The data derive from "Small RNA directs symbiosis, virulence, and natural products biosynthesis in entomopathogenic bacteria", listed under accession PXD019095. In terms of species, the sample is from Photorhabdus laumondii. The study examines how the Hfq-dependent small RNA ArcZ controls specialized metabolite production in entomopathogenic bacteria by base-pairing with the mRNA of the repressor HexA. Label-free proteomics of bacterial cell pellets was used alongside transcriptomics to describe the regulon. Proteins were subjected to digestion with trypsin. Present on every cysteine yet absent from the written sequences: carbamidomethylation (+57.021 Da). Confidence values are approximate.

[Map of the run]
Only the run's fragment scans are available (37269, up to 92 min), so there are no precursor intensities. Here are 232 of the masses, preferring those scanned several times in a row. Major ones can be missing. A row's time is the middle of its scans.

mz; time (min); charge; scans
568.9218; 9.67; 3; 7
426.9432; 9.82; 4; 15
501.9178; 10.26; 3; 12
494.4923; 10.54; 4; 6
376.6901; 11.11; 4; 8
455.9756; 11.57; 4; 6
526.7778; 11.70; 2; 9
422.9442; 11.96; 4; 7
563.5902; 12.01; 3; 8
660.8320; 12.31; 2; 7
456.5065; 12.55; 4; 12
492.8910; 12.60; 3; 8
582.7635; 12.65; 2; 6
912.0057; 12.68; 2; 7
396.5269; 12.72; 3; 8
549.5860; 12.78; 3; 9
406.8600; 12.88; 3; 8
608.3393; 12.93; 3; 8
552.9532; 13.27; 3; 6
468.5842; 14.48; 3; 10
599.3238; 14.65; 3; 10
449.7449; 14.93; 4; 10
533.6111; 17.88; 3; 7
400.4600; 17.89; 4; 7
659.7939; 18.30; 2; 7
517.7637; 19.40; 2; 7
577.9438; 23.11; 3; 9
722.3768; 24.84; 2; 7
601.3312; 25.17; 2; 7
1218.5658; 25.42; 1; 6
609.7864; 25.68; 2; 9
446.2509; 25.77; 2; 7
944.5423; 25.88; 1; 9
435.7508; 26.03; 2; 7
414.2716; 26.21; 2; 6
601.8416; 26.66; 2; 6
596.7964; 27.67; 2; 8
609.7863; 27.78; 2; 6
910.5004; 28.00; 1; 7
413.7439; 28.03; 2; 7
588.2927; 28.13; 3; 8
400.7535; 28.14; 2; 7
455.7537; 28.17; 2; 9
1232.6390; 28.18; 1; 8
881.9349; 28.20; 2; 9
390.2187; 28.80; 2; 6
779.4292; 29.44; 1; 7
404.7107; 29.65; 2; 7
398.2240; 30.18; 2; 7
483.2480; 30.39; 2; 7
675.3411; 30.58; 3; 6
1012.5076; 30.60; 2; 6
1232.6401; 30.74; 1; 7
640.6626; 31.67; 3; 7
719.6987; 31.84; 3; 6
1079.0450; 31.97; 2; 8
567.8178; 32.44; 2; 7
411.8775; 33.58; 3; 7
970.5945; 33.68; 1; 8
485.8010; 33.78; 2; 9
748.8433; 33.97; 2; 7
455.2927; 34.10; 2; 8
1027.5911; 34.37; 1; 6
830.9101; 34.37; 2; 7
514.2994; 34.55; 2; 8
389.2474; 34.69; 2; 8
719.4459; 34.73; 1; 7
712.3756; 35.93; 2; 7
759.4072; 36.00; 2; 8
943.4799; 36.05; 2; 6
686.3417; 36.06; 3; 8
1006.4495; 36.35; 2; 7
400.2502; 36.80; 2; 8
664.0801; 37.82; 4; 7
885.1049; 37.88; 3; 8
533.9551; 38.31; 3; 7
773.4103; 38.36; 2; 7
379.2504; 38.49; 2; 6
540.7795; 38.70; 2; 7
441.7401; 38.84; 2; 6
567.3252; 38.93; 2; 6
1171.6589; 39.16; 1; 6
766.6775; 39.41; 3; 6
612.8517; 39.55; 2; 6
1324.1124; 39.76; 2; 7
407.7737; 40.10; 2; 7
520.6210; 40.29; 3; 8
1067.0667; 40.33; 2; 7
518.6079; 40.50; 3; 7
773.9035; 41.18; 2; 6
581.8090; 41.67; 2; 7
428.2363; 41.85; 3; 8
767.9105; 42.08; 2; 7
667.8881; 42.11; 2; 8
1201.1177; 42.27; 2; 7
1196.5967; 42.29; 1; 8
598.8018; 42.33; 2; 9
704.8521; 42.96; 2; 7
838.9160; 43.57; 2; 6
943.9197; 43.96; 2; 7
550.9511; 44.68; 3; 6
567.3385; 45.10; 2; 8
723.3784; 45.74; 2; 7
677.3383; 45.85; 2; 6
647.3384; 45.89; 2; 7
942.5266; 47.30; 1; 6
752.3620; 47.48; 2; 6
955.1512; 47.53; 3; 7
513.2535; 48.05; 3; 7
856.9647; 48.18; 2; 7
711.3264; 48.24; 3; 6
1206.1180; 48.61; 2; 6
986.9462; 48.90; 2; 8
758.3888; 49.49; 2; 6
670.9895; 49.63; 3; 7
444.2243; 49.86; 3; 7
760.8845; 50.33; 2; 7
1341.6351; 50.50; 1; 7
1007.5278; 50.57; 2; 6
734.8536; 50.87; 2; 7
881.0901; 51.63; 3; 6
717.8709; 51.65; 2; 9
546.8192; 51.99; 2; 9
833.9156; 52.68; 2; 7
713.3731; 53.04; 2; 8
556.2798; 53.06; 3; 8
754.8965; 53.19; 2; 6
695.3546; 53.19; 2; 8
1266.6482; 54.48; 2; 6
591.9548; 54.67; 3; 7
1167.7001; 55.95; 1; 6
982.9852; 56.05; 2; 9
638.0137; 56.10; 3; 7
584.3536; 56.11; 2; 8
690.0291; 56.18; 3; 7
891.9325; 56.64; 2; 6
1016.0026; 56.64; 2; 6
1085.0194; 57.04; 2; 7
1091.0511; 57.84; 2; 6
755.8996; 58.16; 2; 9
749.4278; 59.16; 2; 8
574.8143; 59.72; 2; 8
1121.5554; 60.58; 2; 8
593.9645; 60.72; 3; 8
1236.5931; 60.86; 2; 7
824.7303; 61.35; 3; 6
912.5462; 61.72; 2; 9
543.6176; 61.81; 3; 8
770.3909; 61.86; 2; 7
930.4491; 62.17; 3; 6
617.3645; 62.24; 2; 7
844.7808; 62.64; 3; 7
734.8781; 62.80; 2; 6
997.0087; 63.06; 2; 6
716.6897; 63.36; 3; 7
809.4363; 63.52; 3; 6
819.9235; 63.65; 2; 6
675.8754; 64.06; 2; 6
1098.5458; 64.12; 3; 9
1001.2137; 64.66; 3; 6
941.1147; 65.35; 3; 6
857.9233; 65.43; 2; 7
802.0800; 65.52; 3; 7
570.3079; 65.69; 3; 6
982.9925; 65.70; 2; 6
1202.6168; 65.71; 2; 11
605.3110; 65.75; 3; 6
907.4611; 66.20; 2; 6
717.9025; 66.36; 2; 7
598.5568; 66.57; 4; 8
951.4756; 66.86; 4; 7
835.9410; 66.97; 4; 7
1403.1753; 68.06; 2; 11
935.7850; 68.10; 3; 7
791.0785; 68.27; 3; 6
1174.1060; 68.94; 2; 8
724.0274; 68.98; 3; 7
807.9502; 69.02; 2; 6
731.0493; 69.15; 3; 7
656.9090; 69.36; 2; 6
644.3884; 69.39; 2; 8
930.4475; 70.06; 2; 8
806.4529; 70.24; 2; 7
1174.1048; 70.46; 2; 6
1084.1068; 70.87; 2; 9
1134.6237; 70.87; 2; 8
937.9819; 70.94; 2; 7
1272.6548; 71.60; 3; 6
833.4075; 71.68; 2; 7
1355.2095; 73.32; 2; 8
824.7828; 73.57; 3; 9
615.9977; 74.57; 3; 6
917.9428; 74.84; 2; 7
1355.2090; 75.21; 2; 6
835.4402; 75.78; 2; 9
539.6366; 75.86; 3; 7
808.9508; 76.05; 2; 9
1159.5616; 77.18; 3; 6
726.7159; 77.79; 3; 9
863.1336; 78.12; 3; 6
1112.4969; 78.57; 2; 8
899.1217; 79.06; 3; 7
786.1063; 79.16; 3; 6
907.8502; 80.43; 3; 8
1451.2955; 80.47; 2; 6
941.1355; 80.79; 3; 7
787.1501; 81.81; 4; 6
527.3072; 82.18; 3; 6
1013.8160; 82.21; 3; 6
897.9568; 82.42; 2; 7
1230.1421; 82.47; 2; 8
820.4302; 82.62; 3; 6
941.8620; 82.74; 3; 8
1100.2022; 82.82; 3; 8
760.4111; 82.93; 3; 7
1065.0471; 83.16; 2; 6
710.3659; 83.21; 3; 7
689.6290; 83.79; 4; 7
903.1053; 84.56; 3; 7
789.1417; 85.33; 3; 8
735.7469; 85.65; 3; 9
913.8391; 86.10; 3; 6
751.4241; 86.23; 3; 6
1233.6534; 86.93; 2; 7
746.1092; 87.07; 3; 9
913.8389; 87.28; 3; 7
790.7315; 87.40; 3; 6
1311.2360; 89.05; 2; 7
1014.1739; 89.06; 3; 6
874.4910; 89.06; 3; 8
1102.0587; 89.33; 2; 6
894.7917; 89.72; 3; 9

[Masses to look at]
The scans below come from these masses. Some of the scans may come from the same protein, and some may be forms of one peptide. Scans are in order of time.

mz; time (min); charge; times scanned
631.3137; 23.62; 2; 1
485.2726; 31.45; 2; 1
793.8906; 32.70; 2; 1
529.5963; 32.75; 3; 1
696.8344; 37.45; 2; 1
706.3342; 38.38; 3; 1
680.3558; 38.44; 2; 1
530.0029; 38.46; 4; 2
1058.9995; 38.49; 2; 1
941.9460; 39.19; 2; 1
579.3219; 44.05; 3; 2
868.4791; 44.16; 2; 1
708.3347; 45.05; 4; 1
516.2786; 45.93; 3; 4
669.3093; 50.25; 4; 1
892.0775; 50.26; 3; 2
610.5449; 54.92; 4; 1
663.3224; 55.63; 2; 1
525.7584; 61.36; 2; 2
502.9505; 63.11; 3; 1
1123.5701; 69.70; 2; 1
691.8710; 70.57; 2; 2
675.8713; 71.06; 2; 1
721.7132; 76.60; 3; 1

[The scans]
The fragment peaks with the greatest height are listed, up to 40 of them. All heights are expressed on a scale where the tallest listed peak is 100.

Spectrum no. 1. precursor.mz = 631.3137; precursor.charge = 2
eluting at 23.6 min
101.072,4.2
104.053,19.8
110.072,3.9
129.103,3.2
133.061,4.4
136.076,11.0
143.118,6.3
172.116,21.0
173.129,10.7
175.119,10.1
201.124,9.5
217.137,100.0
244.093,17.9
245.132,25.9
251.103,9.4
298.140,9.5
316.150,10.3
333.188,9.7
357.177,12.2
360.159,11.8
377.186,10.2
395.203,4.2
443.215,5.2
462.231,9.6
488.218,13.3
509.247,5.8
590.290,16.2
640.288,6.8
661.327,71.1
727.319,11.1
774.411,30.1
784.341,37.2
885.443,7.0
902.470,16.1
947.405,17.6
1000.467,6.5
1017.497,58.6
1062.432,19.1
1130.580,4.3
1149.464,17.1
Fragment matches:
m/z 175.119: y1
m/z 333.188: y3
m/z 462.231: y4
m/z 590.290: y5
m/z 661.327: y6
m/z 774.411: y7
m/z 902.470: y8
m/z 1017.497: y9
m/z 509.247: y9 2+
m/z 1130.580: y10
m/z 245.132: b2
m/z 360.159: b3
m/z 488.218: b4
m/z 885.443: y8-NH3
m/z 1000.467: y9-NH3
m/z 217.137: a2
m/z 244.093: int DQ
m/z 357.177: int IDQ
m/z 101.072: immonium Q
m/z 104.053: immonium M
Putative IDs:
#1 MIDQIAQESAR - 0.99

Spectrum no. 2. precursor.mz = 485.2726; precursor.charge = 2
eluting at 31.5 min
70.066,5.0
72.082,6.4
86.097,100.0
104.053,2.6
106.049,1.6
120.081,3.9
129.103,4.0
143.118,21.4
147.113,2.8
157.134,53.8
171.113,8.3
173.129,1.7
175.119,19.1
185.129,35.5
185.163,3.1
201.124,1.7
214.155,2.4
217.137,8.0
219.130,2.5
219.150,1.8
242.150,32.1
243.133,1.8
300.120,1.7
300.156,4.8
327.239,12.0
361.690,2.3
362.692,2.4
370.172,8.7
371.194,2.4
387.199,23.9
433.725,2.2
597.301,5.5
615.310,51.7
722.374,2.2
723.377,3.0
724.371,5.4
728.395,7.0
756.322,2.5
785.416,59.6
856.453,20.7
Fragment matches:
m/z 175.119: y1
m/z 387.199: y3
m/z 615.310: y5
m/z 728.395: y6
m/z 785.416: y7
m/z 856.453: y8
m/z 185.129: b2
m/z 242.150: b3
m/z 370.172: y3-NH3
m/z 597.301: y5-H2O
m/z 157.134: a2
m/z 214.155: a3
m/z 143.118: int GI-CO
m/z 171.113: int GI
m/z 243.133: int IE
m/z 300.156: int GIE
m/z 371.194: int AGIE
m/z 70.066: immonium P
m/z 72.082: immonium V
m/z 86.097: immonium L/I
Putative IDs:
#1 LAGIEVPDR - 0.99

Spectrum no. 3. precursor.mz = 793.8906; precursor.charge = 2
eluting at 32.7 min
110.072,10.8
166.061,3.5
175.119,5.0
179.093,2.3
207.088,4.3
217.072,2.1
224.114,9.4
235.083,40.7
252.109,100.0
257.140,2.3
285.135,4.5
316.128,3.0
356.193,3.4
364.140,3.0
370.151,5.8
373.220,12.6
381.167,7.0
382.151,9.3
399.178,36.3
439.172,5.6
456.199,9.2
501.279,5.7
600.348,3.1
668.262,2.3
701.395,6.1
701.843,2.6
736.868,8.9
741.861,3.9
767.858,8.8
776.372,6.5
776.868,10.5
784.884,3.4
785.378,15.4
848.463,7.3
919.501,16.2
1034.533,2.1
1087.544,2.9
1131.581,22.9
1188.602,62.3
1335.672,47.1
Fragment matches:
m/z 175.119: y1
m/z 373.220: y3
m/z 501.279: y4
m/z 600.348: y5
m/z 701.395: y6
m/z 848.463: y7
m/z 919.501: y8
m/z 1034.533: y9
m/z 1131.581: y10
m/z 1188.602: y11
m/z 1335.672: y12
m/z 736.868: y13 2+
m/z 252.109: b2
m/z 399.178: b3
m/z 456.199: b4
m/z 356.193: y3-NH3
m/z 235.083: b2-NH3
m/z 381.167: b3-H2O
m/z 382.151: b3-NH3
m/z 439.172: b4-NH3
m/z 224.114: a2
m/z 784.884: precursor-H2O 2+
m/z 785.378: precursor-NH3 2+
m/z 257.140: int HF-CO
m/z 285.135: int HF
m/z 110.072: immonium H
Putative IDs:
#1 NHFGPDAFTVQPTR - 0.99

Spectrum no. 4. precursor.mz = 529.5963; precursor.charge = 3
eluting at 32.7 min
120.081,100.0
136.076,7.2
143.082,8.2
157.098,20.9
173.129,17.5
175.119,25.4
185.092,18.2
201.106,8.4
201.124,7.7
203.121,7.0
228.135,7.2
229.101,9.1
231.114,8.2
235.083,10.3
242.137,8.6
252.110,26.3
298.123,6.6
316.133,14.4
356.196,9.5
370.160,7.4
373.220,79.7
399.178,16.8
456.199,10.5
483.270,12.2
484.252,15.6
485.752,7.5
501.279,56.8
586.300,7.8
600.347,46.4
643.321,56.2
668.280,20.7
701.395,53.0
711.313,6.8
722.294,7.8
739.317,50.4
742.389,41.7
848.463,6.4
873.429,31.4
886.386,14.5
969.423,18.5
The same neutral mass as scan 3, at another charge and at about the same time. The peaks in common include scan 3's b3, b4, y1, y3, y4, y5, y6 and y7.
Fragment matches:
m/z 175.119: y1
m/z 373.220: y3
m/z 501.279: y4
m/z 600.347: y5
m/z 701.395: y6
m/z 848.463: y7
m/z 252.110: b2
m/z 399.178: b3
m/z 456.199: b4
m/z 668.280: b6
m/z 739.317: b7
m/z 370.160: b7 2+
m/z 886.386: b8
m/z 356.196: y3-NH3
m/z 483.270: y4-H2O
m/z 484.252: y4-NH3
m/z 242.137: y4-H2O 2+
m/z 235.083: b2-NH3
m/z 722.294: b7-NH3
m/z 969.423: b9-H2O
m/z 711.313: a7
m/z 173.129: int TV-CO
m/z 201.124: int TV
m/z 228.135: int VQ
m/z 120.081: immonium F
Putative IDs:
#1 NHFGPDAFTVQPTR - 0.99
Likely also present: SPMVGTFYR [z=2] - b2 185.092, b3 316.133, y4 586.300, y5 643.321, y6 742.389, y7 873.429

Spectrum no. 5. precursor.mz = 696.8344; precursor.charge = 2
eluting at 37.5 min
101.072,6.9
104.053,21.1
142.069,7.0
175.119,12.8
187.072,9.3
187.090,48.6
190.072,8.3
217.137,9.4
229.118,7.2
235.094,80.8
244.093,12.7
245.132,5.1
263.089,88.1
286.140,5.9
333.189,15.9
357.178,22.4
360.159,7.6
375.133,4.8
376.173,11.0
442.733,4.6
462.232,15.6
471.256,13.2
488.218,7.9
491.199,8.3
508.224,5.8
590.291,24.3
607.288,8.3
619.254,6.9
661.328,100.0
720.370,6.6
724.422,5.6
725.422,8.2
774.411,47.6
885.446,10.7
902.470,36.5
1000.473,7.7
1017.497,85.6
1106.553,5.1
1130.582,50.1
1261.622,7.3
Compared with scan 1, the neutral mass is about 131.04 Da heavier. Recurring here: that scan's y3, y4, y5, y6, y7, y8, y9 and y10. Moved by the same mass: that scan's b2 to 376.173 (b3 here), b3 to 491.199 (b4 here), b4 to 619.254 (b5 here).
Fragment matches:
m/z 175.119: y1
m/z 333.189: y3
m/z 462.232: y4
m/z 590.291: y5
m/z 661.328: y6
m/z 774.411: y7
m/z 902.470: y8
m/z 1017.497: y9
m/z 1130.582: y10
m/z 1261.622: y11
m/z 263.089: b2
m/z 376.173: b3
m/z 491.199: b4
m/z 619.254: b5
m/z 885.446: y8-NH3
m/z 442.733: y8-H2O 2+
m/z 1000.473: y9-NH3
m/z 235.094: a2
m/z 217.137: int MI-CO
m/z 229.118: int ID
m/z 244.093: int DQ
m/z 245.132: int MI
m/z 357.178: int IDQ
m/z 360.159: int MID
m/z 488.218: int MIDQ
m/z 101.072: immonium Q
m/z 104.053: immonium M
Putative IDs:
#1 MMIDQIAQESAR - 0.99

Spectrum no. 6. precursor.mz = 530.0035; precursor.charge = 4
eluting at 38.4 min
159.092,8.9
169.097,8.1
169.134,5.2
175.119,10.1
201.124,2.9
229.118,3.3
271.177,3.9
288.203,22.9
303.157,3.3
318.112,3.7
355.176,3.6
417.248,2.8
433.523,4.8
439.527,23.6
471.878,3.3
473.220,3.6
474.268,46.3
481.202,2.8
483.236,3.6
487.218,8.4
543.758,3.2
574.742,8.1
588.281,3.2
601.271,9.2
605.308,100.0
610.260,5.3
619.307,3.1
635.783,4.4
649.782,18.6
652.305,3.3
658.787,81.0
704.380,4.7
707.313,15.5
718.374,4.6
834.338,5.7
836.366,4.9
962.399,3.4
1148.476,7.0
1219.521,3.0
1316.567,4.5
Fragment matches:
m/z 175.119: y1
m/z 288.203: y2
m/z 417.248: y3
m/z 474.268: y4
m/z 605.308: y5
m/z 303.157: y5 2+
m/z 704.380: y6
m/z 588.281: y15 3+
m/z 169.097: b2
m/z 355.176: b3
m/z 483.236: b4
m/z 836.366: b7
m/z 487.218: b8 2+
m/z 543.758: b9 2+
m/z 601.271: b10 2+
m/z 1316.567: b11
m/z 658.787: b11 2+
m/z 439.527: b11 3+
m/z 707.313: b12 2+
m/z 471.878: b12 3+
m/z 271.177: y2-NH3
m/z 649.782: b11-H2O 2+
m/z 201.124: int LD-CO
m/z 229.118: int LD
m/z 318.112: int MGE
m/z 481.202: int DHLD
m/z 159.092: immonium W
Putative IDs:
#1 PAWQTHDHLDDPVMGELR - 0.99

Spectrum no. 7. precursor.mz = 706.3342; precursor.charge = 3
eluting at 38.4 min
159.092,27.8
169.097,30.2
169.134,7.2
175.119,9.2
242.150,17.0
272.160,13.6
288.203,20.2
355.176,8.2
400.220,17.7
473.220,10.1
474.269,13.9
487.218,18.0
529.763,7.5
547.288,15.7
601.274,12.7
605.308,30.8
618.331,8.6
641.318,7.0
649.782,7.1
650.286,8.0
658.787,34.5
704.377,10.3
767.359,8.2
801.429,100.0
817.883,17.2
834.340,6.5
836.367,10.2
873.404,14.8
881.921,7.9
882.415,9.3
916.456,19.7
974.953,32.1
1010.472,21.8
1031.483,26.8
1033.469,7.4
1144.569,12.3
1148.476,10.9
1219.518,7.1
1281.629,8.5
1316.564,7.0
The same neutral mass as scan 6, at another charge and at about the same time. Shared peaks include scan 6's b10 2+, b11, b11 2+, y1, y2, y4, y5 and y6.
Fragment matches:
m/z 175.119: y1
m/z 288.203: y2
m/z 474.269: y4
m/z 605.308: y5
m/z 704.377: y6
m/z 801.429: y7
m/z 916.456: y8
m/z 1031.483: y9
m/z 1144.569: y10
m/z 1281.629: y11
m/z 641.318: y11 2+
m/z 767.359: y13 2+
m/z 817.883: y14 2+
m/z 881.921: y15 2+
m/z 974.953: y16 2+
m/z 1010.472: y17 2+
m/z 169.097: b2
m/z 355.176: b3
m/z 836.367: b7
m/z 487.218: b8 2+
m/z 601.274: b10 2+
m/z 1316.564: b11
m/z 658.787: b11 2+
m/z 400.220: y3-NH3
m/z 873.404: y15-NH3 2+
m/z 649.782: b11-H2O 2+
m/z 159.092: immonium W
m/z 650.286: b11-H2O 2+ iso1
m/z 882.415: y15 2+ iso1
Putative IDs:
#1 PAWQTHDHLDDPVMGELR - 0.99

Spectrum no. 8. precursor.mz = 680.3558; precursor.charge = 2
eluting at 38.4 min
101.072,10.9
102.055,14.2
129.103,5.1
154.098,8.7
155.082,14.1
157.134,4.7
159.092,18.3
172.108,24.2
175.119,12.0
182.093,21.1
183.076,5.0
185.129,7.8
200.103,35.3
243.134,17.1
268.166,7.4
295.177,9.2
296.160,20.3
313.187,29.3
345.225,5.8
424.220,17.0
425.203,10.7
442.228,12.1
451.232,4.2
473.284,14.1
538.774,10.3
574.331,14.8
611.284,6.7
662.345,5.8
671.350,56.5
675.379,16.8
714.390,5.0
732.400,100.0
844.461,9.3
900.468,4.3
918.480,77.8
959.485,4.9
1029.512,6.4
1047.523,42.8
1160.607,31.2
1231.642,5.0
Fragment matches:
m/z 175.119: y1
m/z 345.225: y3
m/z 473.284: y5
m/z 574.331: y6
m/z 675.379: y7
m/z 732.400: y8
m/z 918.480: y9
m/z 1047.523: y10
m/z 1160.607: y11
m/z 1231.642: y12
m/z 200.103: b2
m/z 313.187: b3
m/z 442.228: b4
m/z 714.390: y8-H2O
m/z 900.468: y9-H2O
m/z 451.232: y9-NH3 2+
m/z 1029.512: y10-H2O
m/z 182.093: b2-H2O
m/z 183.076: b2-NH3
m/z 295.177: b3-H2O
m/z 296.160: b3-NH3
m/z 424.220: b4-H2O
m/z 425.203: b4-NH3
m/z 611.284: b5-NH3
m/z 101.072: a1
m/z 172.108: a2
m/z 671.350: precursor-H2O 2+
m/z 157.134: int AL-CO
m/z 185.129: int AL
m/z 243.134: int LE
m/z 102.055: immonium E
m/z 159.092: immonium W
Putative IDs:
#1 QALEWGTTGAGLR - 0.99

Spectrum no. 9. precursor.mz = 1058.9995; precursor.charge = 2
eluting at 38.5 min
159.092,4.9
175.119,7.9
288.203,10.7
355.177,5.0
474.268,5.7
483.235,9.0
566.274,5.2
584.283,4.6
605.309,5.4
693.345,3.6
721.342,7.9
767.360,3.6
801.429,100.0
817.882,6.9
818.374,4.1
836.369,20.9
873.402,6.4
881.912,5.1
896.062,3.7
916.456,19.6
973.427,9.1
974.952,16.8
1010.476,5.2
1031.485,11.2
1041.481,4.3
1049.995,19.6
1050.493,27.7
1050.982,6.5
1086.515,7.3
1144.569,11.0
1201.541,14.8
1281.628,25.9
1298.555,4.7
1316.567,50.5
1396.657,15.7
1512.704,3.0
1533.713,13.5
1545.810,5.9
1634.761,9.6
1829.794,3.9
Same neutral mass as scan 6, at another charge and at about the same time. Shared peaks include scan 6's b3, b4, b7, b11, y1, y2, y4 and y5.
Fragment matches:
m/z 175.119: y1
m/z 288.203: y2
m/z 474.268: y4
m/z 605.309: y5
m/z 801.429: y7
m/z 916.456: y8
m/z 1031.485: y9
m/z 1144.569: y10
m/z 1281.628: y11
m/z 1396.657: y12
m/z 1533.713: y13
m/z 767.360: y13 2+
m/z 1634.761: y14
m/z 817.882: y14 2+
m/z 881.912: y15 2+
m/z 974.952: y16 2+
m/z 1010.476: y17 2+
m/z 355.177: b3
m/z 483.235: b4
m/z 584.283: b5
m/z 721.342: b6
m/z 836.369: b7
m/z 973.427: b8
m/z 1086.515: b9
m/z 1201.541: b10
m/z 1316.567: b11
m/z 1829.794: b16
m/z 873.402: y15-NH3 2+
m/z 566.274: b5-H2O
m/z 1298.555: b11-H2O
m/z 693.345: a6
m/z 1049.995: precursor-H2O 2+
m/z 1050.493: precursor-NH3 2+
m/z 159.092: immonium W
m/z 818.374: y14 2+ iso1
m/z 1050.982: precursor-NH3 2+ iso1
Putative IDs:
#1 PAWQTHDHLDDPVMGELR - 0.99

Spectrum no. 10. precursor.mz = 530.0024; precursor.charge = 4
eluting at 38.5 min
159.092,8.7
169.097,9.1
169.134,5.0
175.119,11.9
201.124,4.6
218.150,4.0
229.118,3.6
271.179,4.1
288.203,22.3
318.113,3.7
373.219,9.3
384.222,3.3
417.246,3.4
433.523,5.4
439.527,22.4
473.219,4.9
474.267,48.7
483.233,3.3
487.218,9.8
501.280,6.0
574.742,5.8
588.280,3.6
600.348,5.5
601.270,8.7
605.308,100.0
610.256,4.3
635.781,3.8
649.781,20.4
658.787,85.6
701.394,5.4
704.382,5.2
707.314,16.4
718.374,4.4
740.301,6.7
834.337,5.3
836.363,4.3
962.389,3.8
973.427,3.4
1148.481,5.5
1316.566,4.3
Same neutral mass as scan 7, in a different charge state and at about the same time. Recurring here: scan 7's b10 2+, b11, b11 2+, y1, y2, y4, y5 and y6.
Fragment matches:
m/z 175.119: y1
m/z 288.203: y2
m/z 417.246: y3
m/z 474.267: y4
m/z 605.308: y5
m/z 704.382: y6
m/z 588.280: y15 3+
m/z 169.097: b2
m/z 483.233: b4
m/z 836.363: b7
m/z 973.427: b8
m/z 487.218: b8 2+
m/z 601.270: b10 2+
m/z 1316.566: b11
m/z 658.787: b11 2+
m/z 439.527: b11 3+
m/z 707.314: b12 2+
m/z 271.179: y2-NH3
m/z 649.781: b11-H2O 2+
m/z 201.124: int LD-CO
m/z 229.118: int LD
m/z 318.113: int MGE
m/z 159.092: immonium W
Putative IDs:
#1 PAWQTHDHLDDPVMGELR - 0.99

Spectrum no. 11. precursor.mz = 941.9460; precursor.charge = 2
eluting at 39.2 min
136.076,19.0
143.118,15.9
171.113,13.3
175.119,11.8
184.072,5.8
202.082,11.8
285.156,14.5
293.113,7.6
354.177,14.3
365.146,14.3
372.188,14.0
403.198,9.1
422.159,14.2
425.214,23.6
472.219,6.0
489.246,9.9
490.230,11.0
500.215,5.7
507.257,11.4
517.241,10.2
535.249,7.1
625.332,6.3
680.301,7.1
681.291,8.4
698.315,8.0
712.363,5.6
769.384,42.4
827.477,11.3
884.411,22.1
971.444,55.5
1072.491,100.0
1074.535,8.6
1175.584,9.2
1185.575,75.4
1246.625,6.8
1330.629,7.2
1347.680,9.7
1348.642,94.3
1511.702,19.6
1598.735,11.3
Fragment matches:
m/z 175.119: y1
m/z 425.214: y3
m/z 625.332: y5
m/z 712.363: y6
m/z 769.384: y7
m/z 884.411: y8
m/z 971.444: y9
m/z 1072.491: y10
m/z 1185.575: y11
m/z 1348.642: y12
m/z 1511.702: y13
m/z 1598.735: y14
m/z 171.113: b2
m/z 285.156: b3
m/z 372.188: b4
m/z 535.249: b5
m/z 698.315: b6
m/z 507.257: y4-NH3
m/z 1330.629: y12-H2O
m/z 354.177: b4-H2O
m/z 517.241: b5-H2O
m/z 680.301: b6-H2O
m/z 681.291: b6-NH3
m/z 143.118: a2
m/z 184.072: int NS-H2O
m/z 202.082: int NS
m/z 365.146: int NSY
m/z 136.076: immonium Y
Putative IDs:
#1 GINSYYLTSDGSTVSYR - 0.99

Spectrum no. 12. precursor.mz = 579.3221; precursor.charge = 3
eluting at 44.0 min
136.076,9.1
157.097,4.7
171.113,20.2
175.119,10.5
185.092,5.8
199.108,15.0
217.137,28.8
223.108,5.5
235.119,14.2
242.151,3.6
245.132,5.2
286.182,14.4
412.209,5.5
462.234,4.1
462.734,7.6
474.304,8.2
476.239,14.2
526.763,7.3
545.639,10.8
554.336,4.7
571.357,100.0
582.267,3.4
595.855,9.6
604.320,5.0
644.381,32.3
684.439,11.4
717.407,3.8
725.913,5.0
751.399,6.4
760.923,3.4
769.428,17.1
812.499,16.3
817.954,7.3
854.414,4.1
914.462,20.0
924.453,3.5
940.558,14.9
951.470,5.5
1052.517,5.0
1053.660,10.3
Fragment matches:
m/z 175.119: y1
m/z 474.304: y4
m/z 571.357: y5
m/z 286.182: y5 2+
m/z 684.439: y6
m/z 812.499: y7
m/z 940.558: y8
m/z 595.855: y10 2+
m/z 644.381: y11 2+
m/z 725.913: y12 2+
m/z 769.428: y13 2+
m/z 817.954: y14 2+
m/z 545.639: y14 3+
m/z 199.108: b2
m/z 924.453: b8
m/z 462.734: b8 2+
m/z 1052.517: b9
m/z 526.763: b9 2+
m/z 554.336: y5-NH3
m/z 171.113: a2
m/z 157.097: int PS-CO
m/z 185.092: int PS
m/z 235.119: int PH
m/z 242.151: int LQ
m/z 582.267: int PSYPH
m/z 604.320: int PHLQQ
m/z 717.407: int PHLQQI
m/z 136.076: immonium Y
Putative IDs:
#1 TPSYPHLQQIPSVIR - 0.99

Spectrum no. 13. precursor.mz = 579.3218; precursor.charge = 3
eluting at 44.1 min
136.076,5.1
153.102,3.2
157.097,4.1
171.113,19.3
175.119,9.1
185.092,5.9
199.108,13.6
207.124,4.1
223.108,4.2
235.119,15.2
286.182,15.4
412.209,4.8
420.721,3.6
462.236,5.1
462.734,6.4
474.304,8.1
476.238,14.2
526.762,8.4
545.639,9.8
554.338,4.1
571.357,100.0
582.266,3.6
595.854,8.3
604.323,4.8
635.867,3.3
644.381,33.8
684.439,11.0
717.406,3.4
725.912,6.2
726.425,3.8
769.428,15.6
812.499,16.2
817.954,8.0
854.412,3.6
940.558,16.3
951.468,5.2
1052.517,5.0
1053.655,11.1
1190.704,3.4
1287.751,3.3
Same precursor as scan 12 and at about the same time. Recurring here: that scan's y7, y8, y10 2+, y11 2+, y12 2+, y13 2+, y14 2+ and y14 3+.
Fragment matches:
m/z 175.119: y1
m/z 474.304: y4
m/z 571.357: y5
m/z 286.182: y5 2+
m/z 684.439: y6
m/z 812.499: y7
m/z 940.558: y8
m/z 1190.704: y10
m/z 595.854: y10 2+
m/z 1287.751: y11
m/z 644.381: y11 2+
m/z 725.912: y12 2+
m/z 769.428: y13 2+
m/z 817.954: y14 2+
m/z 545.639: y14 3+
m/z 199.108: b2
m/z 462.734: b8 2+
m/z 1052.517: b9
m/z 526.762: b9 2+
m/z 635.867: y11-NH3 2+
m/z 717.406: y12-NH3 2+
m/z 171.113: a2
m/z 157.097: int PS-CO
m/z 185.092: int PS
m/z 207.124: int PH-CO
m/z 235.119: int PH
m/z 582.266: int PSYPH
m/z 604.323: int PHLQQ
m/z 136.076: immonium Y
m/z 726.425: y12 2+ iso1
Putative IDs:
#1 TPSYPHLQQIPSVIR - 0.99

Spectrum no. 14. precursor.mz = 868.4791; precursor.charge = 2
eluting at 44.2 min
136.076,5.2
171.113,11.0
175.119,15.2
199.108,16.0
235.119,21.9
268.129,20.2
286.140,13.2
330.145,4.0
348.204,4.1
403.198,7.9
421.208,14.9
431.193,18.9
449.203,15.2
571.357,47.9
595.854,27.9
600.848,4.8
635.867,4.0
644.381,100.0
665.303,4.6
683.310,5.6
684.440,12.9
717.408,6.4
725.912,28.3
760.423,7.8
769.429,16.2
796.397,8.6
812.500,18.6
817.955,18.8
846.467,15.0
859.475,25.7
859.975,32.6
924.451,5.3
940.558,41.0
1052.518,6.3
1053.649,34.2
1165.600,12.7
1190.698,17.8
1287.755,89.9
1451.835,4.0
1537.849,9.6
Same neutral mass as scan 13, at another charge and at about the same time. The peaks in common include that scan's y8, y10, y10 2+, y11, y11 2+, y12 2+, y13 2+ and y14 2+.
Fragment matches:
m/z 175.119: y1
m/z 571.357: y5
m/z 684.440: y6
m/z 812.500: y7
m/z 940.558: y8
m/z 1053.649: y9
m/z 1190.698: y10
m/z 595.854: y10 2+
m/z 1287.755: y11
m/z 644.381: y11 2+
m/z 725.912: y12 2+
m/z 1537.849: y13
m/z 769.429: y13 2+
m/z 817.955: y14 2+
m/z 199.108: b2
m/z 286.140: b3
m/z 449.203: b4
m/z 683.310: b6
m/z 796.397: b7
m/z 924.451: b8
m/z 1052.518: b9
m/z 1165.600: b10
m/z 635.867: y11-NH3 2+
m/z 760.423: y13-H2O 2+
m/z 268.129: b3-H2O
m/z 431.193: b4-H2O
m/z 665.303: b6-H2O
m/z 171.113: a2
m/z 421.208: a4
m/z 859.475: precursor-H2O 2+
m/z 235.119: int PH
m/z 348.204: int PHL
m/z 717.408: int PHLQQI
m/z 136.076: immonium Y
m/z 859.975: precursor-H2O 2+ iso1
Putative IDs:
#1 TPSYPHLQQIPSVIR - 0.99

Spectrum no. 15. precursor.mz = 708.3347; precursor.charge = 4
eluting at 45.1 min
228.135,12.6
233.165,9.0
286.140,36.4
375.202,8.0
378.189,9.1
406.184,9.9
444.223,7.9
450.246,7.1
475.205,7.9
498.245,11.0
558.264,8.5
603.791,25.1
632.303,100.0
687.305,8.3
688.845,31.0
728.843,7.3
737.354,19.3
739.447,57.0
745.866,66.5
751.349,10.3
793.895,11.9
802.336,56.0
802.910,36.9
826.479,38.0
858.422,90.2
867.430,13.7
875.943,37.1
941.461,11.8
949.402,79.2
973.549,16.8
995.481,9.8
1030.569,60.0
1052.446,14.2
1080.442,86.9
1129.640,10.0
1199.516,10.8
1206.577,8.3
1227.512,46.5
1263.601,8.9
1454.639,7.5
Fragment matches:
m/z 450.246: y4
m/z 858.422: y8
m/z 995.481: y9
m/z 498.245: y9 2+
m/z 1206.577: y11
m/z 603.791: y11 2+
m/z 1263.601: y12
m/z 632.303: y12 2+
m/z 688.845: y13 2+
m/z 745.866: y14 2+
m/z 875.943: y16 2+
m/z 941.461: y17 2+
m/z 444.223: b4
m/z 558.264: b5
m/z 687.305: b6
m/z 802.336: b7
m/z 949.402: b8
m/z 475.205: b8 2+
m/z 1080.442: b9
m/z 1227.512: b10
m/z 1454.639: b12
m/z 737.354: y14-NH3 2+
m/z 793.895: y15-NH3 2+
m/z 867.430: y16-NH3 2+
m/z 1052.446: a9
m/z 1199.516: a10
m/z 228.135: int LN
m/z 375.202: int FLN
m/z 406.184: int GPNH
Putative IDs:
#1 RGTENEDFMFLNLGPNHPSSHGAFR - 0.99

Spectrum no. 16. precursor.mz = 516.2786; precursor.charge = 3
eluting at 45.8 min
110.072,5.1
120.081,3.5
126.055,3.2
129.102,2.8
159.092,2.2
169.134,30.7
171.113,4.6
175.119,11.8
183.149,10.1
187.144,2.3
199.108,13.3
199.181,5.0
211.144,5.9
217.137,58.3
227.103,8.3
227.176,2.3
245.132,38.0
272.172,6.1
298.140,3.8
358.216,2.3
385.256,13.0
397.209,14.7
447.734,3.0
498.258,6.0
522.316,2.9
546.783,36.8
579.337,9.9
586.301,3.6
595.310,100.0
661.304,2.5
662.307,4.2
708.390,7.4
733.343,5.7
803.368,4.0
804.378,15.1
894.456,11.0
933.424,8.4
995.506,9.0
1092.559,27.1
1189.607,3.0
Fragment matches:
m/z 175.119: y1
m/z 385.256: y3
m/z 522.316: y4
m/z 579.337: y5
m/z 894.456: y7
m/z 447.734: y7 2+
m/z 995.506: y8
m/z 498.258: y8 2+
m/z 1092.559: y9
m/z 546.783: y9 2+
m/z 1189.607: y10
m/z 595.310: y10 2+
m/z 397.209: y10 3+
m/z 245.132: b2
m/z 358.216: b3
m/z 586.301: y10-H2O 2+
m/z 217.137: a2
m/z 171.113: int PT-CO
m/z 183.149: int LP-CO
m/z 199.108: int PT
m/z 211.144: int LP
m/z 110.072: immonium H
m/z 159.092: immonium W
Putative IDs:
#1 IMLPPTWEGHPLR - 0.99

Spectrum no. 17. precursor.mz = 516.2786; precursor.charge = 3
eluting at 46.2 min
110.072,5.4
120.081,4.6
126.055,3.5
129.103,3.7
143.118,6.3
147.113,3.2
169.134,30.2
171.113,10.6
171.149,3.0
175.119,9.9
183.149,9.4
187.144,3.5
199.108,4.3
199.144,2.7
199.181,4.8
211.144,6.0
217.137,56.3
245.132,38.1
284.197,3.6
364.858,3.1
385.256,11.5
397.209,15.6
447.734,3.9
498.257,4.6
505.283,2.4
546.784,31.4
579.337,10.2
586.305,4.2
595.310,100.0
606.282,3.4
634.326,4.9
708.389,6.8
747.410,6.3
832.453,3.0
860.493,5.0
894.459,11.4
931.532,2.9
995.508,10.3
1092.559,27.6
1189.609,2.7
Same precursor as scan 16 and at about the same time. Recurring here: that scan's y7 2+, y8, y8 2+, y9, y9 2+, y10, y10 2+ and y10 3+.
Fragment matches:
m/z 175.119: y1
m/z 385.256: y3
m/z 579.337: y5
m/z 894.459: y7
m/z 447.734: y7 2+
m/z 995.508: y8
m/z 498.257: y8 2+
m/z 1092.559: y9
m/z 546.784: y9 2+
m/z 1189.609: y10
m/z 595.310: y10 2+
m/z 397.209: y10 3+
m/z 245.132: b2
m/z 586.305: y10-H2O 2+
m/z 217.137: a2
m/z 171.113: int PT-CO
m/z 183.149: int LP-CO
m/z 199.108: int PT
m/z 211.144: int LP
m/z 110.072: immonium H
Putative IDs:
#1 IMLPPTWEGHPLR - 0.99

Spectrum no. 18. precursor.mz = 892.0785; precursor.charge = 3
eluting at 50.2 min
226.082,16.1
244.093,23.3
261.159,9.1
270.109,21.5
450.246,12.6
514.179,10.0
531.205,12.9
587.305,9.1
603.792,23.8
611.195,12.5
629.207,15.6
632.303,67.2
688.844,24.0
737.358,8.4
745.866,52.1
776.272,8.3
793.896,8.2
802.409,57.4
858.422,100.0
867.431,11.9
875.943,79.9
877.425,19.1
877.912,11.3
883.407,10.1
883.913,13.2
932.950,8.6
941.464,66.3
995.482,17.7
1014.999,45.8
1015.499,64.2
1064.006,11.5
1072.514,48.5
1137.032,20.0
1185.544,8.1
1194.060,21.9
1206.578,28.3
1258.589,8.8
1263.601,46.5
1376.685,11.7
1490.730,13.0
Relative to scan 15, the neutral mass is about 156.10 Da lighter. Shared peaks include that scan's y11, y11 2+, y12, y12 2+, y13 2+, y14 2+, y16 2+ and y17 2+. Moved by the same mass: that scan's b6 to 531.205 (b5 here).
Fragment matches:
m/z 450.246: y4
m/z 587.305: y5
m/z 858.422: y8
m/z 995.482: y9
m/z 1206.578: y11
m/z 603.792: y11 2+
m/z 1263.601: y12
m/z 632.303: y12 2+
m/z 1376.685: y13
m/z 688.844: y13 2+
m/z 1490.730: y14
m/z 745.866: y14 2+
m/z 802.409: y15 2+
m/z 875.943: y16 2+
m/z 941.464: y17 2+
m/z 1014.999: y18 2+
m/z 1072.514: y19 2+
m/z 1137.032: y20 2+
m/z 1194.060: y21 2+
m/z 531.205: b5
m/z 737.358: y14-NH3 2+
m/z 793.896: y15-NH3 2+
m/z 867.431: y16-NH3 2+
m/z 932.950: y17-NH3 2+
m/z 1064.006: y19-NH3 2+
m/z 1185.544: y21-NH3 2+
m/z 270.109: b3-H2O
m/z 514.179: b5-NH3
m/z 629.207: b6-NH3
m/z 776.272: b7-NH3
m/z 226.082: int EN-H2O
m/z 244.093: int EN
m/z 261.159: int FL
m/z 1015.499: y18 2+ iso1
Putative IDs:
#1 GTENEDFMFLNLGPNHPSSHGAFR - 0.99

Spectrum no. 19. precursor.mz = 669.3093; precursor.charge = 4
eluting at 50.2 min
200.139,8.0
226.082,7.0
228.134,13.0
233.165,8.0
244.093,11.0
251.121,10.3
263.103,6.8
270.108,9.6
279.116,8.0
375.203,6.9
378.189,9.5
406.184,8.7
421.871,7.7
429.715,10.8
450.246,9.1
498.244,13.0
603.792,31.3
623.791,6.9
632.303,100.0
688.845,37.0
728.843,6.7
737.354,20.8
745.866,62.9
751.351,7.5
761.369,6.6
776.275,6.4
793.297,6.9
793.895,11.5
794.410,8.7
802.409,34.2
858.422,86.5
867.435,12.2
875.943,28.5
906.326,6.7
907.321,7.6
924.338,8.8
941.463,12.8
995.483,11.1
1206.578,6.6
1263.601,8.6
The same neutral mass as scan 18, at another charge and at about the same time. Shared peaks include that scan's y11 2+, y12, y12 2+, y13 2+, y14 2+, y15 2+, y16 2+ and y17 2+.
Fragment matches:
m/z 450.246: y4
m/z 761.369: y7
m/z 858.422: y8
m/z 429.715: y8 2+
m/z 995.483: y9
m/z 498.244: y9 2+
m/z 1206.578: y11
m/z 603.792: y11 2+
m/z 1263.601: y12
m/z 632.303: y12 2+
m/z 421.871: y12 3+
m/z 688.845: y13 2+
m/z 745.866: y14 2+
m/z 802.409: y15 2+
m/z 875.943: y16 2+
m/z 941.463: y17 2+
m/z 793.297: b7
m/z 924.338: b8
m/z 623.791: y12-NH3 2+
m/z 737.354: y14-NH3 2+
m/z 793.895: y15-NH3 2+
m/z 867.435: y16-NH3 2+
m/z 270.108: b3-H2O
m/z 776.275: b7-NH3
m/z 906.326: b8-H2O
m/z 907.321: b8-NH3
m/z 200.139: int LN-CO
m/z 226.082: int EN-H2O
m/z 228.134: int LN
m/z 244.093: int EN
m/z 251.121: int FM-CO
m/z 263.103: int DF
m/z 279.116: int FM
m/z 375.203: int FLN
m/z 406.184: int GPNH
m/z 794.410: y15-NH3 2+ iso1
Putative IDs:
#1 GTENEDFMFLNLGPNHPSSHGAFR - 0.90

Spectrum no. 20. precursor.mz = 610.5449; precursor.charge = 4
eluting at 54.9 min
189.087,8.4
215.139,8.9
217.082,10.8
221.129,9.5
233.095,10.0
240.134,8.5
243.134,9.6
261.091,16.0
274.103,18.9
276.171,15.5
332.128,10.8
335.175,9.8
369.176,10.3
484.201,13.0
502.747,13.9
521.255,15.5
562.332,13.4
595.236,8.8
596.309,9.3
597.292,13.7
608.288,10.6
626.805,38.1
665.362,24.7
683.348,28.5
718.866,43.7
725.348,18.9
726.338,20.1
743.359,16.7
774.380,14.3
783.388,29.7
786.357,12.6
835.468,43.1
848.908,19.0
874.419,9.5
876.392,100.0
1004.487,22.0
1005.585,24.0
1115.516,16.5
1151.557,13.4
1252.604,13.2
Fragment matches:
m/z 335.175: y3
m/z 521.255: y4
m/z 876.392: y7
m/z 1004.487: y8
m/z 502.747: y8 2+
m/z 1151.557: y9
m/z 1252.604: y10
m/z 626.805: y10 2+
m/z 683.348: y11 2+
m/z 718.866: y12 2+
m/z 783.388: y13 2+
m/z 848.908: y14 2+
m/z 743.359: b6
m/z 597.292: b15 3+
m/z 774.380: y13-H2O 2+
m/z 240.134: b2-NH3
m/z 369.176: b3-NH3
m/z 484.201: b4-NH3
m/z 596.309: b5-H2O
m/z 725.348: b6-H2O
m/z 726.338: b6-NH3
m/z 215.139: int LT
m/z 233.095: int EM-CO
m/z 243.134: int LE
m/z 261.091: int EM
m/z 276.171: int FK
m/z 332.128: int MEA
Putative IDs:
#1 QKEDLEMEALTFKPEEWGMK - 0.99

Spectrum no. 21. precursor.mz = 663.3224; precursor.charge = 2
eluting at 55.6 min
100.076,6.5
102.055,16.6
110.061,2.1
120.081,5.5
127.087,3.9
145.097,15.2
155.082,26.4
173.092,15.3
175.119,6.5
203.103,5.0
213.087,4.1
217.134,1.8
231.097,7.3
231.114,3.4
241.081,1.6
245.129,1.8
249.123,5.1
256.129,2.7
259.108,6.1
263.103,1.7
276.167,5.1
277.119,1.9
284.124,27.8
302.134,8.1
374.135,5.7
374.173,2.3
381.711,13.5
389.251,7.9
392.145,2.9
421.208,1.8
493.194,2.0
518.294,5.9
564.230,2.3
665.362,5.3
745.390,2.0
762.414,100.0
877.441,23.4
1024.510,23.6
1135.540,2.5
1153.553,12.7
Fragment matches:
m/z 175.119: y1
m/z 276.167: y2
m/z 389.251: y3
m/z 518.294: y4
m/z 665.362: y5
m/z 762.414: y6
m/z 381.711: y6 2+
m/z 877.441: y7
m/z 1024.510: y8
m/z 1153.553: y9
m/z 173.092: b2
m/z 302.134: b3
m/z 564.230: b5
m/z 745.390: y6-NH3
m/z 1135.540: y9-H2O
m/z 155.082: b2-H2O
m/z 284.124: b3-H2O
m/z 145.097: a2
m/z 203.103: int TE-CO
m/z 213.087: int DP
m/z 217.134: int PF-CO
m/z 231.097: int TE
m/z 245.129: int PF
m/z 249.123: int EF-CO
m/z 259.108: int EF-H2O
m/z 263.103: int FD
m/z 277.119: int EF
m/z 374.135: int EFD-H2O
m/z 374.173: int PFE
m/z 392.145: int EFD
m/z 493.194: int TEFD
m/z 102.055: immonium E
m/z 120.081: immonium F
Putative IDs:
#1 ATEFDPFELTR - 0.99

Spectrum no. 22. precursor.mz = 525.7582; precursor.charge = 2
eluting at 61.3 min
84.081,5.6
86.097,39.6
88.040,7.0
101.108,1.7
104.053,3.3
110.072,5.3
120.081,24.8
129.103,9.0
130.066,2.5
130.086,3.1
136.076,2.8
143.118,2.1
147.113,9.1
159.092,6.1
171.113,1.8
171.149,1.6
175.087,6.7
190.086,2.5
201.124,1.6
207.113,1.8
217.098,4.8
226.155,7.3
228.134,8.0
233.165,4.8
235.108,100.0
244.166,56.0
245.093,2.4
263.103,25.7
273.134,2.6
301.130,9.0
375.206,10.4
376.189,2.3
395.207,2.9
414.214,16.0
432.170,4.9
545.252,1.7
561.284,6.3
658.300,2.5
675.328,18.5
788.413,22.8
Fragment matches:
m/z 147.113: y1
m/z 244.166: y2
m/z 375.206: y3
m/z 561.284: y4
m/z 675.328: y5
m/z 788.413: y6
m/z 263.103: b2
m/z 376.189: b3
m/z 129.103: y1-H2O
m/z 130.086: y1-NH3
m/z 226.155: y2-H2O
m/z 245.093: b2-H2O
m/z 658.300: b5-H2O
m/z 88.040: a1
m/z 235.108: a2
m/z 228.134: int LN
m/z 273.134: int NW-CO
m/z 301.130: int NW
m/z 414.214: int LNW
m/z 432.170: int NWM
m/z 545.252: int LNWM
m/z 84.081: immonium K-NH3
m/z 86.097: immonium L/I
m/z 101.108: immonium K
m/z 104.053: immonium M
m/z 120.081: immonium F
m/z 159.092: immonium W
Putative IDs:
#1 DFLNWMPK - 0.99

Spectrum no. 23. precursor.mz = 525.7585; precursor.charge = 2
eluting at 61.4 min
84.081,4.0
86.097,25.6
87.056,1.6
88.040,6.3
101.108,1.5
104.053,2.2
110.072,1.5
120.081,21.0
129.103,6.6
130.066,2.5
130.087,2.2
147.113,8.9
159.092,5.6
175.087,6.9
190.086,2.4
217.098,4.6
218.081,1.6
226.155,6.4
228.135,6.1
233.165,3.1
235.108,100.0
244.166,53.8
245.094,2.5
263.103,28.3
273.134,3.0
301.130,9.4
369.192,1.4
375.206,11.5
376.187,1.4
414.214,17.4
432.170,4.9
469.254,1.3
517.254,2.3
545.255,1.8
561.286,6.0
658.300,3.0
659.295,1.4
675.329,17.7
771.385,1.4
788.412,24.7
The same precursor as scan 22 and at about the same time. Shared peaks include scan 22's b2, b3, y1, y2, y3, y4, y5 and y6.
Fragment matches:
m/z 147.113: y1
m/z 244.166: y2
m/z 375.206: y3
m/z 561.286: y4
m/z 675.329: y5
m/z 788.412: y6
m/z 263.103: b2
m/z 376.187: b3
m/z 129.103: y1-H2O
m/z 130.087: y1-NH3
m/z 226.155: y2-H2O
m/z 771.385: y6-NH3
m/z 245.094: b2-H2O
m/z 658.300: b5-H2O
m/z 88.040: a1
m/z 235.108: a2
m/z 228.135: int LN
m/z 273.134: int NW-CO
m/z 301.130: int NW
m/z 414.214: int LNW
m/z 432.170: int NWM
m/z 545.255: int LNWM
m/z 84.081: immonium K-NH3
m/z 86.097: immonium L/I
m/z 87.056: immonium N
m/z 101.108: immonium K
m/z 104.053: immonium M
m/z 120.081: immonium F
m/z 159.092: immonium W
m/z 659.295: b5-H2O iso1
Putative IDs:
#1 DFLNWMPK - 0.99

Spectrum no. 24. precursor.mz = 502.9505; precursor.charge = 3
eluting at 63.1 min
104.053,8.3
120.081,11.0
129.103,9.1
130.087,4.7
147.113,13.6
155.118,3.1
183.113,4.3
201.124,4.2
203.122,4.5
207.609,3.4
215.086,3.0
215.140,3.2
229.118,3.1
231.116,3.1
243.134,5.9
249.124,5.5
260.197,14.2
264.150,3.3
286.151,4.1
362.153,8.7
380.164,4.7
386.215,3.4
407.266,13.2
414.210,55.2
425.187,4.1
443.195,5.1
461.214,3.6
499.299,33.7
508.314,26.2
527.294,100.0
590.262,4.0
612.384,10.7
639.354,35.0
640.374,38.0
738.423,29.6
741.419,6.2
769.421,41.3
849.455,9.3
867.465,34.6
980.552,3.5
Fragment matches:
m/z 147.113: y1
m/z 260.197: y2
m/z 407.266: y3
m/z 508.314: y4
m/z 639.354: y5
m/z 738.423: y6
m/z 867.465: y7
m/z 980.552: y8
m/z 286.151: b2
m/z 414.210: b3
m/z 207.609: b3 2+
m/z 527.294: b4
m/z 264.150: b4 2+
m/z 640.374: b5
m/z 769.421: b6
m/z 129.103: y1-H2O
m/z 130.087: y1-NH3
m/z 849.455: y7-H2O
m/z 386.215: a3
m/z 499.299: a4
m/z 612.384: a5
m/z 741.419: a6
m/z 201.124: int EV-CO
m/z 203.122: int VM-CO
m/z 215.140: int LE-CO
m/z 229.118: int EV
m/z 231.116: int VM
m/z 243.134: int LE
m/z 249.124: int TF
m/z 362.153: int MTF-H2O
m/z 380.164: int MTF
m/z 461.214: int EVMT
m/z 104.053: immonium M
m/z 120.081: immonium F
Putative IDs:
#1 REQLLEVMTFLK - 0.99

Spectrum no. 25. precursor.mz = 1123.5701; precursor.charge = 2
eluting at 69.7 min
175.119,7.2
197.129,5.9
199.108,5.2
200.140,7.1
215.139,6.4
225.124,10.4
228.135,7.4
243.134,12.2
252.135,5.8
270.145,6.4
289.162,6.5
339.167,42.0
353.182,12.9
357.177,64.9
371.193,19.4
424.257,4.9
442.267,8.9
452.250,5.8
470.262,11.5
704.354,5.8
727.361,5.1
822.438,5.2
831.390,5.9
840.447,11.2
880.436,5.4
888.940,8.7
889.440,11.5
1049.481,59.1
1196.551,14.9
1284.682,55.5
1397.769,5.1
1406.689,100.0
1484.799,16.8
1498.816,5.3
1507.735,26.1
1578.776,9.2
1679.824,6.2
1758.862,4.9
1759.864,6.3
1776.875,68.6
Fragment matches:
m/z 175.119: y1
m/z 1049.481: y8
m/z 1196.551: y9
m/z 1406.689: y11
m/z 1507.735: y12
m/z 1578.776: y13
m/z 1679.824: y14
m/z 1776.875: y15
m/z 888.940: y15 2+
m/z 243.134: b2
m/z 357.177: b3
m/z 470.262: b4
m/z 840.447: b8
m/z 1758.862: y15-H2O
m/z 225.124: b2-H2O
m/z 339.167: b3-H2O
m/z 452.250: b4-H2O
m/z 822.438: b8-H2O
m/z 215.139: a2
m/z 442.267: a4
m/z 199.108: int PT
m/z 200.140: int LN-CO
m/z 228.135: int LN
m/z 252.135: int PTA-H2O
m/z 270.145: int PTA
m/z 371.193: int PTAT
m/z 889.440: y15 2+ iso1
m/z 1759.864: y15-H2O iso1
Putative IDs:
#1 ELNLPTATPLFPNANWYER - 0.99

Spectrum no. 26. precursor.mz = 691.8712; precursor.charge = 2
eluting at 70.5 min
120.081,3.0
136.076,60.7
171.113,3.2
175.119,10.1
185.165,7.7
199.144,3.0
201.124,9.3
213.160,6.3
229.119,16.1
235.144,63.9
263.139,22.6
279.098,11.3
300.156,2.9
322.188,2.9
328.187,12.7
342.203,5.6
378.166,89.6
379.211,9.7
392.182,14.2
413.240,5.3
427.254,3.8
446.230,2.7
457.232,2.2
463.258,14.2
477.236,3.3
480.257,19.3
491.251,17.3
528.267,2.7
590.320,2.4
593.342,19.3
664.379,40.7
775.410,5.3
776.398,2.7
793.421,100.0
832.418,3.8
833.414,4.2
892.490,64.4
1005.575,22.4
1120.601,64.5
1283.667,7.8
Fragment matches:
m/z 175.119: y1
m/z 322.188: y2
m/z 379.211: y3
m/z 480.257: y4
m/z 593.342: y5
m/z 664.379: y6
m/z 793.421: y7
m/z 892.490: y8
m/z 1005.575: y9
m/z 1120.601: y10
m/z 1283.667: y11
m/z 263.139: b2
m/z 378.166: b3
m/z 491.251: b4
m/z 590.320: b5
m/z 775.410: y7-H2O
m/z 776.398: y7-NH3
m/z 235.144: a2
m/z 463.258: a4
m/z 185.165: int LV-CO
m/z 201.124: int DL-CO
m/z 213.160: int LV
m/z 229.119: int DL
m/z 279.098: int YD
m/z 300.156: int VEA
m/z 328.187: int DLV
m/z 342.203: int LVE
m/z 392.182: int YDL
m/z 413.240: int LVEA
m/z 457.232: int DLVE
m/z 120.081: immonium F
m/z 136.076: immonium Y
Putative IDs:
#1 VYDLVEAITGFR - 0.99

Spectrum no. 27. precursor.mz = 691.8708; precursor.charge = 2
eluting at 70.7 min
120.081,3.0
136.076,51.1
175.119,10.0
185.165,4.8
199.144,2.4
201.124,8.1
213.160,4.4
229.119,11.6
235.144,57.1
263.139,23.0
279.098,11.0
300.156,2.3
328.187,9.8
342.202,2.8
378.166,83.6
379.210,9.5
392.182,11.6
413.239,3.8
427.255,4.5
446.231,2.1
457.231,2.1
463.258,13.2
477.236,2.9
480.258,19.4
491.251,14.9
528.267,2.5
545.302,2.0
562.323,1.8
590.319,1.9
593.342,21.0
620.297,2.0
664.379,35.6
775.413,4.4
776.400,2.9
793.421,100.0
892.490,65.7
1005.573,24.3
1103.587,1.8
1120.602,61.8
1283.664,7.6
Same precursor as scan 26 and at about the same time. Shared peaks include scan 26's y4, y5, y6, y7, y8, y9, y10 and y11.
Fragment matches:
m/z 175.119: y1
m/z 379.210: y3
m/z 480.258: y4
m/z 593.342: y5
m/z 664.379: y6
m/z 793.421: y7
m/z 892.490: y8
m/z 1005.573: y9
m/z 1120.602: y10
m/z 1283.664: y11
m/z 263.139: b2
m/z 378.166: b3
m/z 491.251: b4
m/z 590.319: b5
m/z 775.413: y7-H2O
m/z 776.400: y7-NH3
m/z 235.144: a2
m/z 463.258: a4
m/z 562.323: a5
m/z 185.165: int LV-CO
m/z 201.124: int DL-CO
m/z 213.160: int LV
m/z 229.119: int DL
m/z 279.098: int YD
m/z 300.156: int VEA
m/z 328.187: int DLV
m/z 342.202: int LVE
m/z 392.182: int YDL
m/z 413.239: int LVEA
m/z 457.231: int DLVE
m/z 120.081: immonium F
m/z 136.076: immonium Y
Putative IDs:
#1 VYDLVEAITGFR - 0.99

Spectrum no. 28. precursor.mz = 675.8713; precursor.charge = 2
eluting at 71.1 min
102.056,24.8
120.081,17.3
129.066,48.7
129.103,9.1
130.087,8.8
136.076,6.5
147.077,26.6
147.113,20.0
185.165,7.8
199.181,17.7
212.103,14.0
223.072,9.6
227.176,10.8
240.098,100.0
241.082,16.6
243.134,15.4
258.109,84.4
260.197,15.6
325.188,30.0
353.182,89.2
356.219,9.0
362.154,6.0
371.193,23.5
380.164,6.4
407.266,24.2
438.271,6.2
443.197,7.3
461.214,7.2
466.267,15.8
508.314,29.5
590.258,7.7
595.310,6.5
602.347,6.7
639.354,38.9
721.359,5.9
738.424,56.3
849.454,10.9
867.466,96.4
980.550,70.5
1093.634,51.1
Against scan 24, the neutral mass is about 156.10 Da lighter. Recurring here: scan 24's y1, y2, y3, y4, y5, y6, y7 and y8. Moved by the same mass: scan 24's b3 to 258.109 (b2 here), b4 to 371.193 (b3 here).
Fragment matches:
m/z 147.113: y1
m/z 260.197: y2
m/z 407.266: y3
m/z 508.314: y4
m/z 639.354: y5
m/z 738.424: y6
m/z 867.466: y7
m/z 980.550: y8
m/z 1093.634: y9
m/z 258.109: b2
m/z 371.193: b3
m/z 129.103: y1-H2O
m/z 130.087: y1-NH3
m/z 849.454: y7-H2O
m/z 602.347: y10-H2O 2+
m/z 240.098: b2-H2O
m/z 241.082: b2-NH3
m/z 353.182: b3-H2O
m/z 466.267: b4-H2O
m/z 595.310: b5-H2O
m/z 102.056: a1
m/z 199.181: int LL-CO
m/z 227.176: int LL
m/z 243.134: int LE
m/z 356.219: int LLE
m/z 362.154: int MTF-H2O
m/z 380.164: int MTF
m/z 461.214: int EVMT
m/z 120.081: immonium F
Putative IDs:
#1 EQLLEVMTFLK - 0.99

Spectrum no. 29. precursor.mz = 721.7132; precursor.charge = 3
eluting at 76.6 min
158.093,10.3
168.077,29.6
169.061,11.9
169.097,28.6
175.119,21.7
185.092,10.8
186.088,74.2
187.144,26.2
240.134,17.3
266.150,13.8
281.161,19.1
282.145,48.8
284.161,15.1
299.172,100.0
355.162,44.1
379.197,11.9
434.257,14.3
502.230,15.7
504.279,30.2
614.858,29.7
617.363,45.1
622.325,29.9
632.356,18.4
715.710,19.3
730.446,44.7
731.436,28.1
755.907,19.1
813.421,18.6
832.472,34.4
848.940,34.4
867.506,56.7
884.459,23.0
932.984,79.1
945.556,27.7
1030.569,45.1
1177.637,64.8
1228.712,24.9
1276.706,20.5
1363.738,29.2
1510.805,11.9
Fragment matches:
m/z 175.119: y1
m/z 504.279: y4
m/z 617.363: y5
m/z 730.446: y6
m/z 867.506: y7
m/z 434.257: y7 2+
m/z 1030.569: y8
m/z 1177.637: y9
m/z 1276.706: y10
m/z 1363.738: y11
m/z 1510.805: y12
m/z 755.907: y12 2+
m/z 813.421: y13 2+
m/z 848.940: y14 2+
m/z 884.459: y15 2+
m/z 932.984: y16 2+
m/z 622.325: y16 3+
m/z 186.088: b2
m/z 299.172: b3
m/z 168.077: b2-H2O
m/z 169.061: b2-NH3
m/z 281.161: b3-H2O
m/z 282.145: b3-NH3
m/z 379.197: b4-NH3
m/z 158.093: a2
m/z 715.710: precursor-H2O 3+
m/z 169.097: int PA
m/z 240.134: int PAA
m/z 355.162: int PAAD
m/z 502.230: int PAADF
Putative IDs:
#1 QGLPAADFSVFYHLLSIER - 0.99
Likely also present: TIPSVLTVLLCAR [z=2] - y5 632.356, y7 832.472, y8 945.556, y11 1228.712

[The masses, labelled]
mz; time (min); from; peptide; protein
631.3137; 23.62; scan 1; MIDQIAQESAR; nuoC
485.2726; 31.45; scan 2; LAGIEVPDR; nuoC
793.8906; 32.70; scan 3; NHFGPDAFTVQPTR; nuoC
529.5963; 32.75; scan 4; NHFGPDAFTVQPTR; nuoC
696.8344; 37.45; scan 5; MMIDQIAQESAR; nuoC
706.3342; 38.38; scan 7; PAWQTHDHLDDPVMGELR; nuoC
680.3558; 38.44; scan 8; QALEWGTTGAGLR; nuoC
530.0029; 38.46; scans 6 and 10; PAWQTHDHLDDPVMGELR; nuoC
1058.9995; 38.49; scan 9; PAWQTHDHLDDPVMGELR; nuoC
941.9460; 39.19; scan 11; GINSYYLTSDGSTVSYR; nuoC
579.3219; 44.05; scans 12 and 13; TPSYPHLQQIPSVIR; nuoC
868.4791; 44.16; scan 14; TPSYPHLQQIPSVIR; nuoC
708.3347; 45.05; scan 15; RGTENEDFMFLNLGPNHPSSHGAFR; nuoC
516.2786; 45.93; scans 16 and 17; IMLPPTWEGHPLR; nuoC
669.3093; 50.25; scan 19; GTENEDFMFLNLGPNHPSSHGAFR; nuoC
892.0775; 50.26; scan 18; GTENEDFMFLNLGPNHPSSHGAFR; nuoC
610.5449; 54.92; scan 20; QKEDLEMEALTFKPEEWGMK; nuoC
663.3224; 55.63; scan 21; ATEFDPFELTR; nuoC
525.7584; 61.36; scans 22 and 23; DFLNWMPK; nuoC
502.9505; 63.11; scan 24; REQLLEVMTFLK; nuoC
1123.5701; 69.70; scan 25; ELNLPTATPLFPNANWYER; nuoC
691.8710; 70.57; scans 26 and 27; VYDLVEAITGFR; nuoC
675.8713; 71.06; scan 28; EQLLEVMTFLK; nuoC
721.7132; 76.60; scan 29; QGLPAADFSVFYHLLSIER; nuoC

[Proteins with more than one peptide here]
- Scans 1, 2, 3, 4, 5, 6, 7, 8, 9, 10, 11, 12, 13, 14, 15, 16, 17, 18, 19, 20, 21, 22, 23, 24, 25, 26, 27, 28 and 29: 19 peptides of NADH-quinone oxidoreductase subunit C/D (nuoC, Q7N2I9). These scans cover residues 1-44, 54-65, 89-107, 121-139, 158-170, 177-232, 294-302, 346-357, 382-389, 418-430, 541-557 and 562-576 of its 599 residues.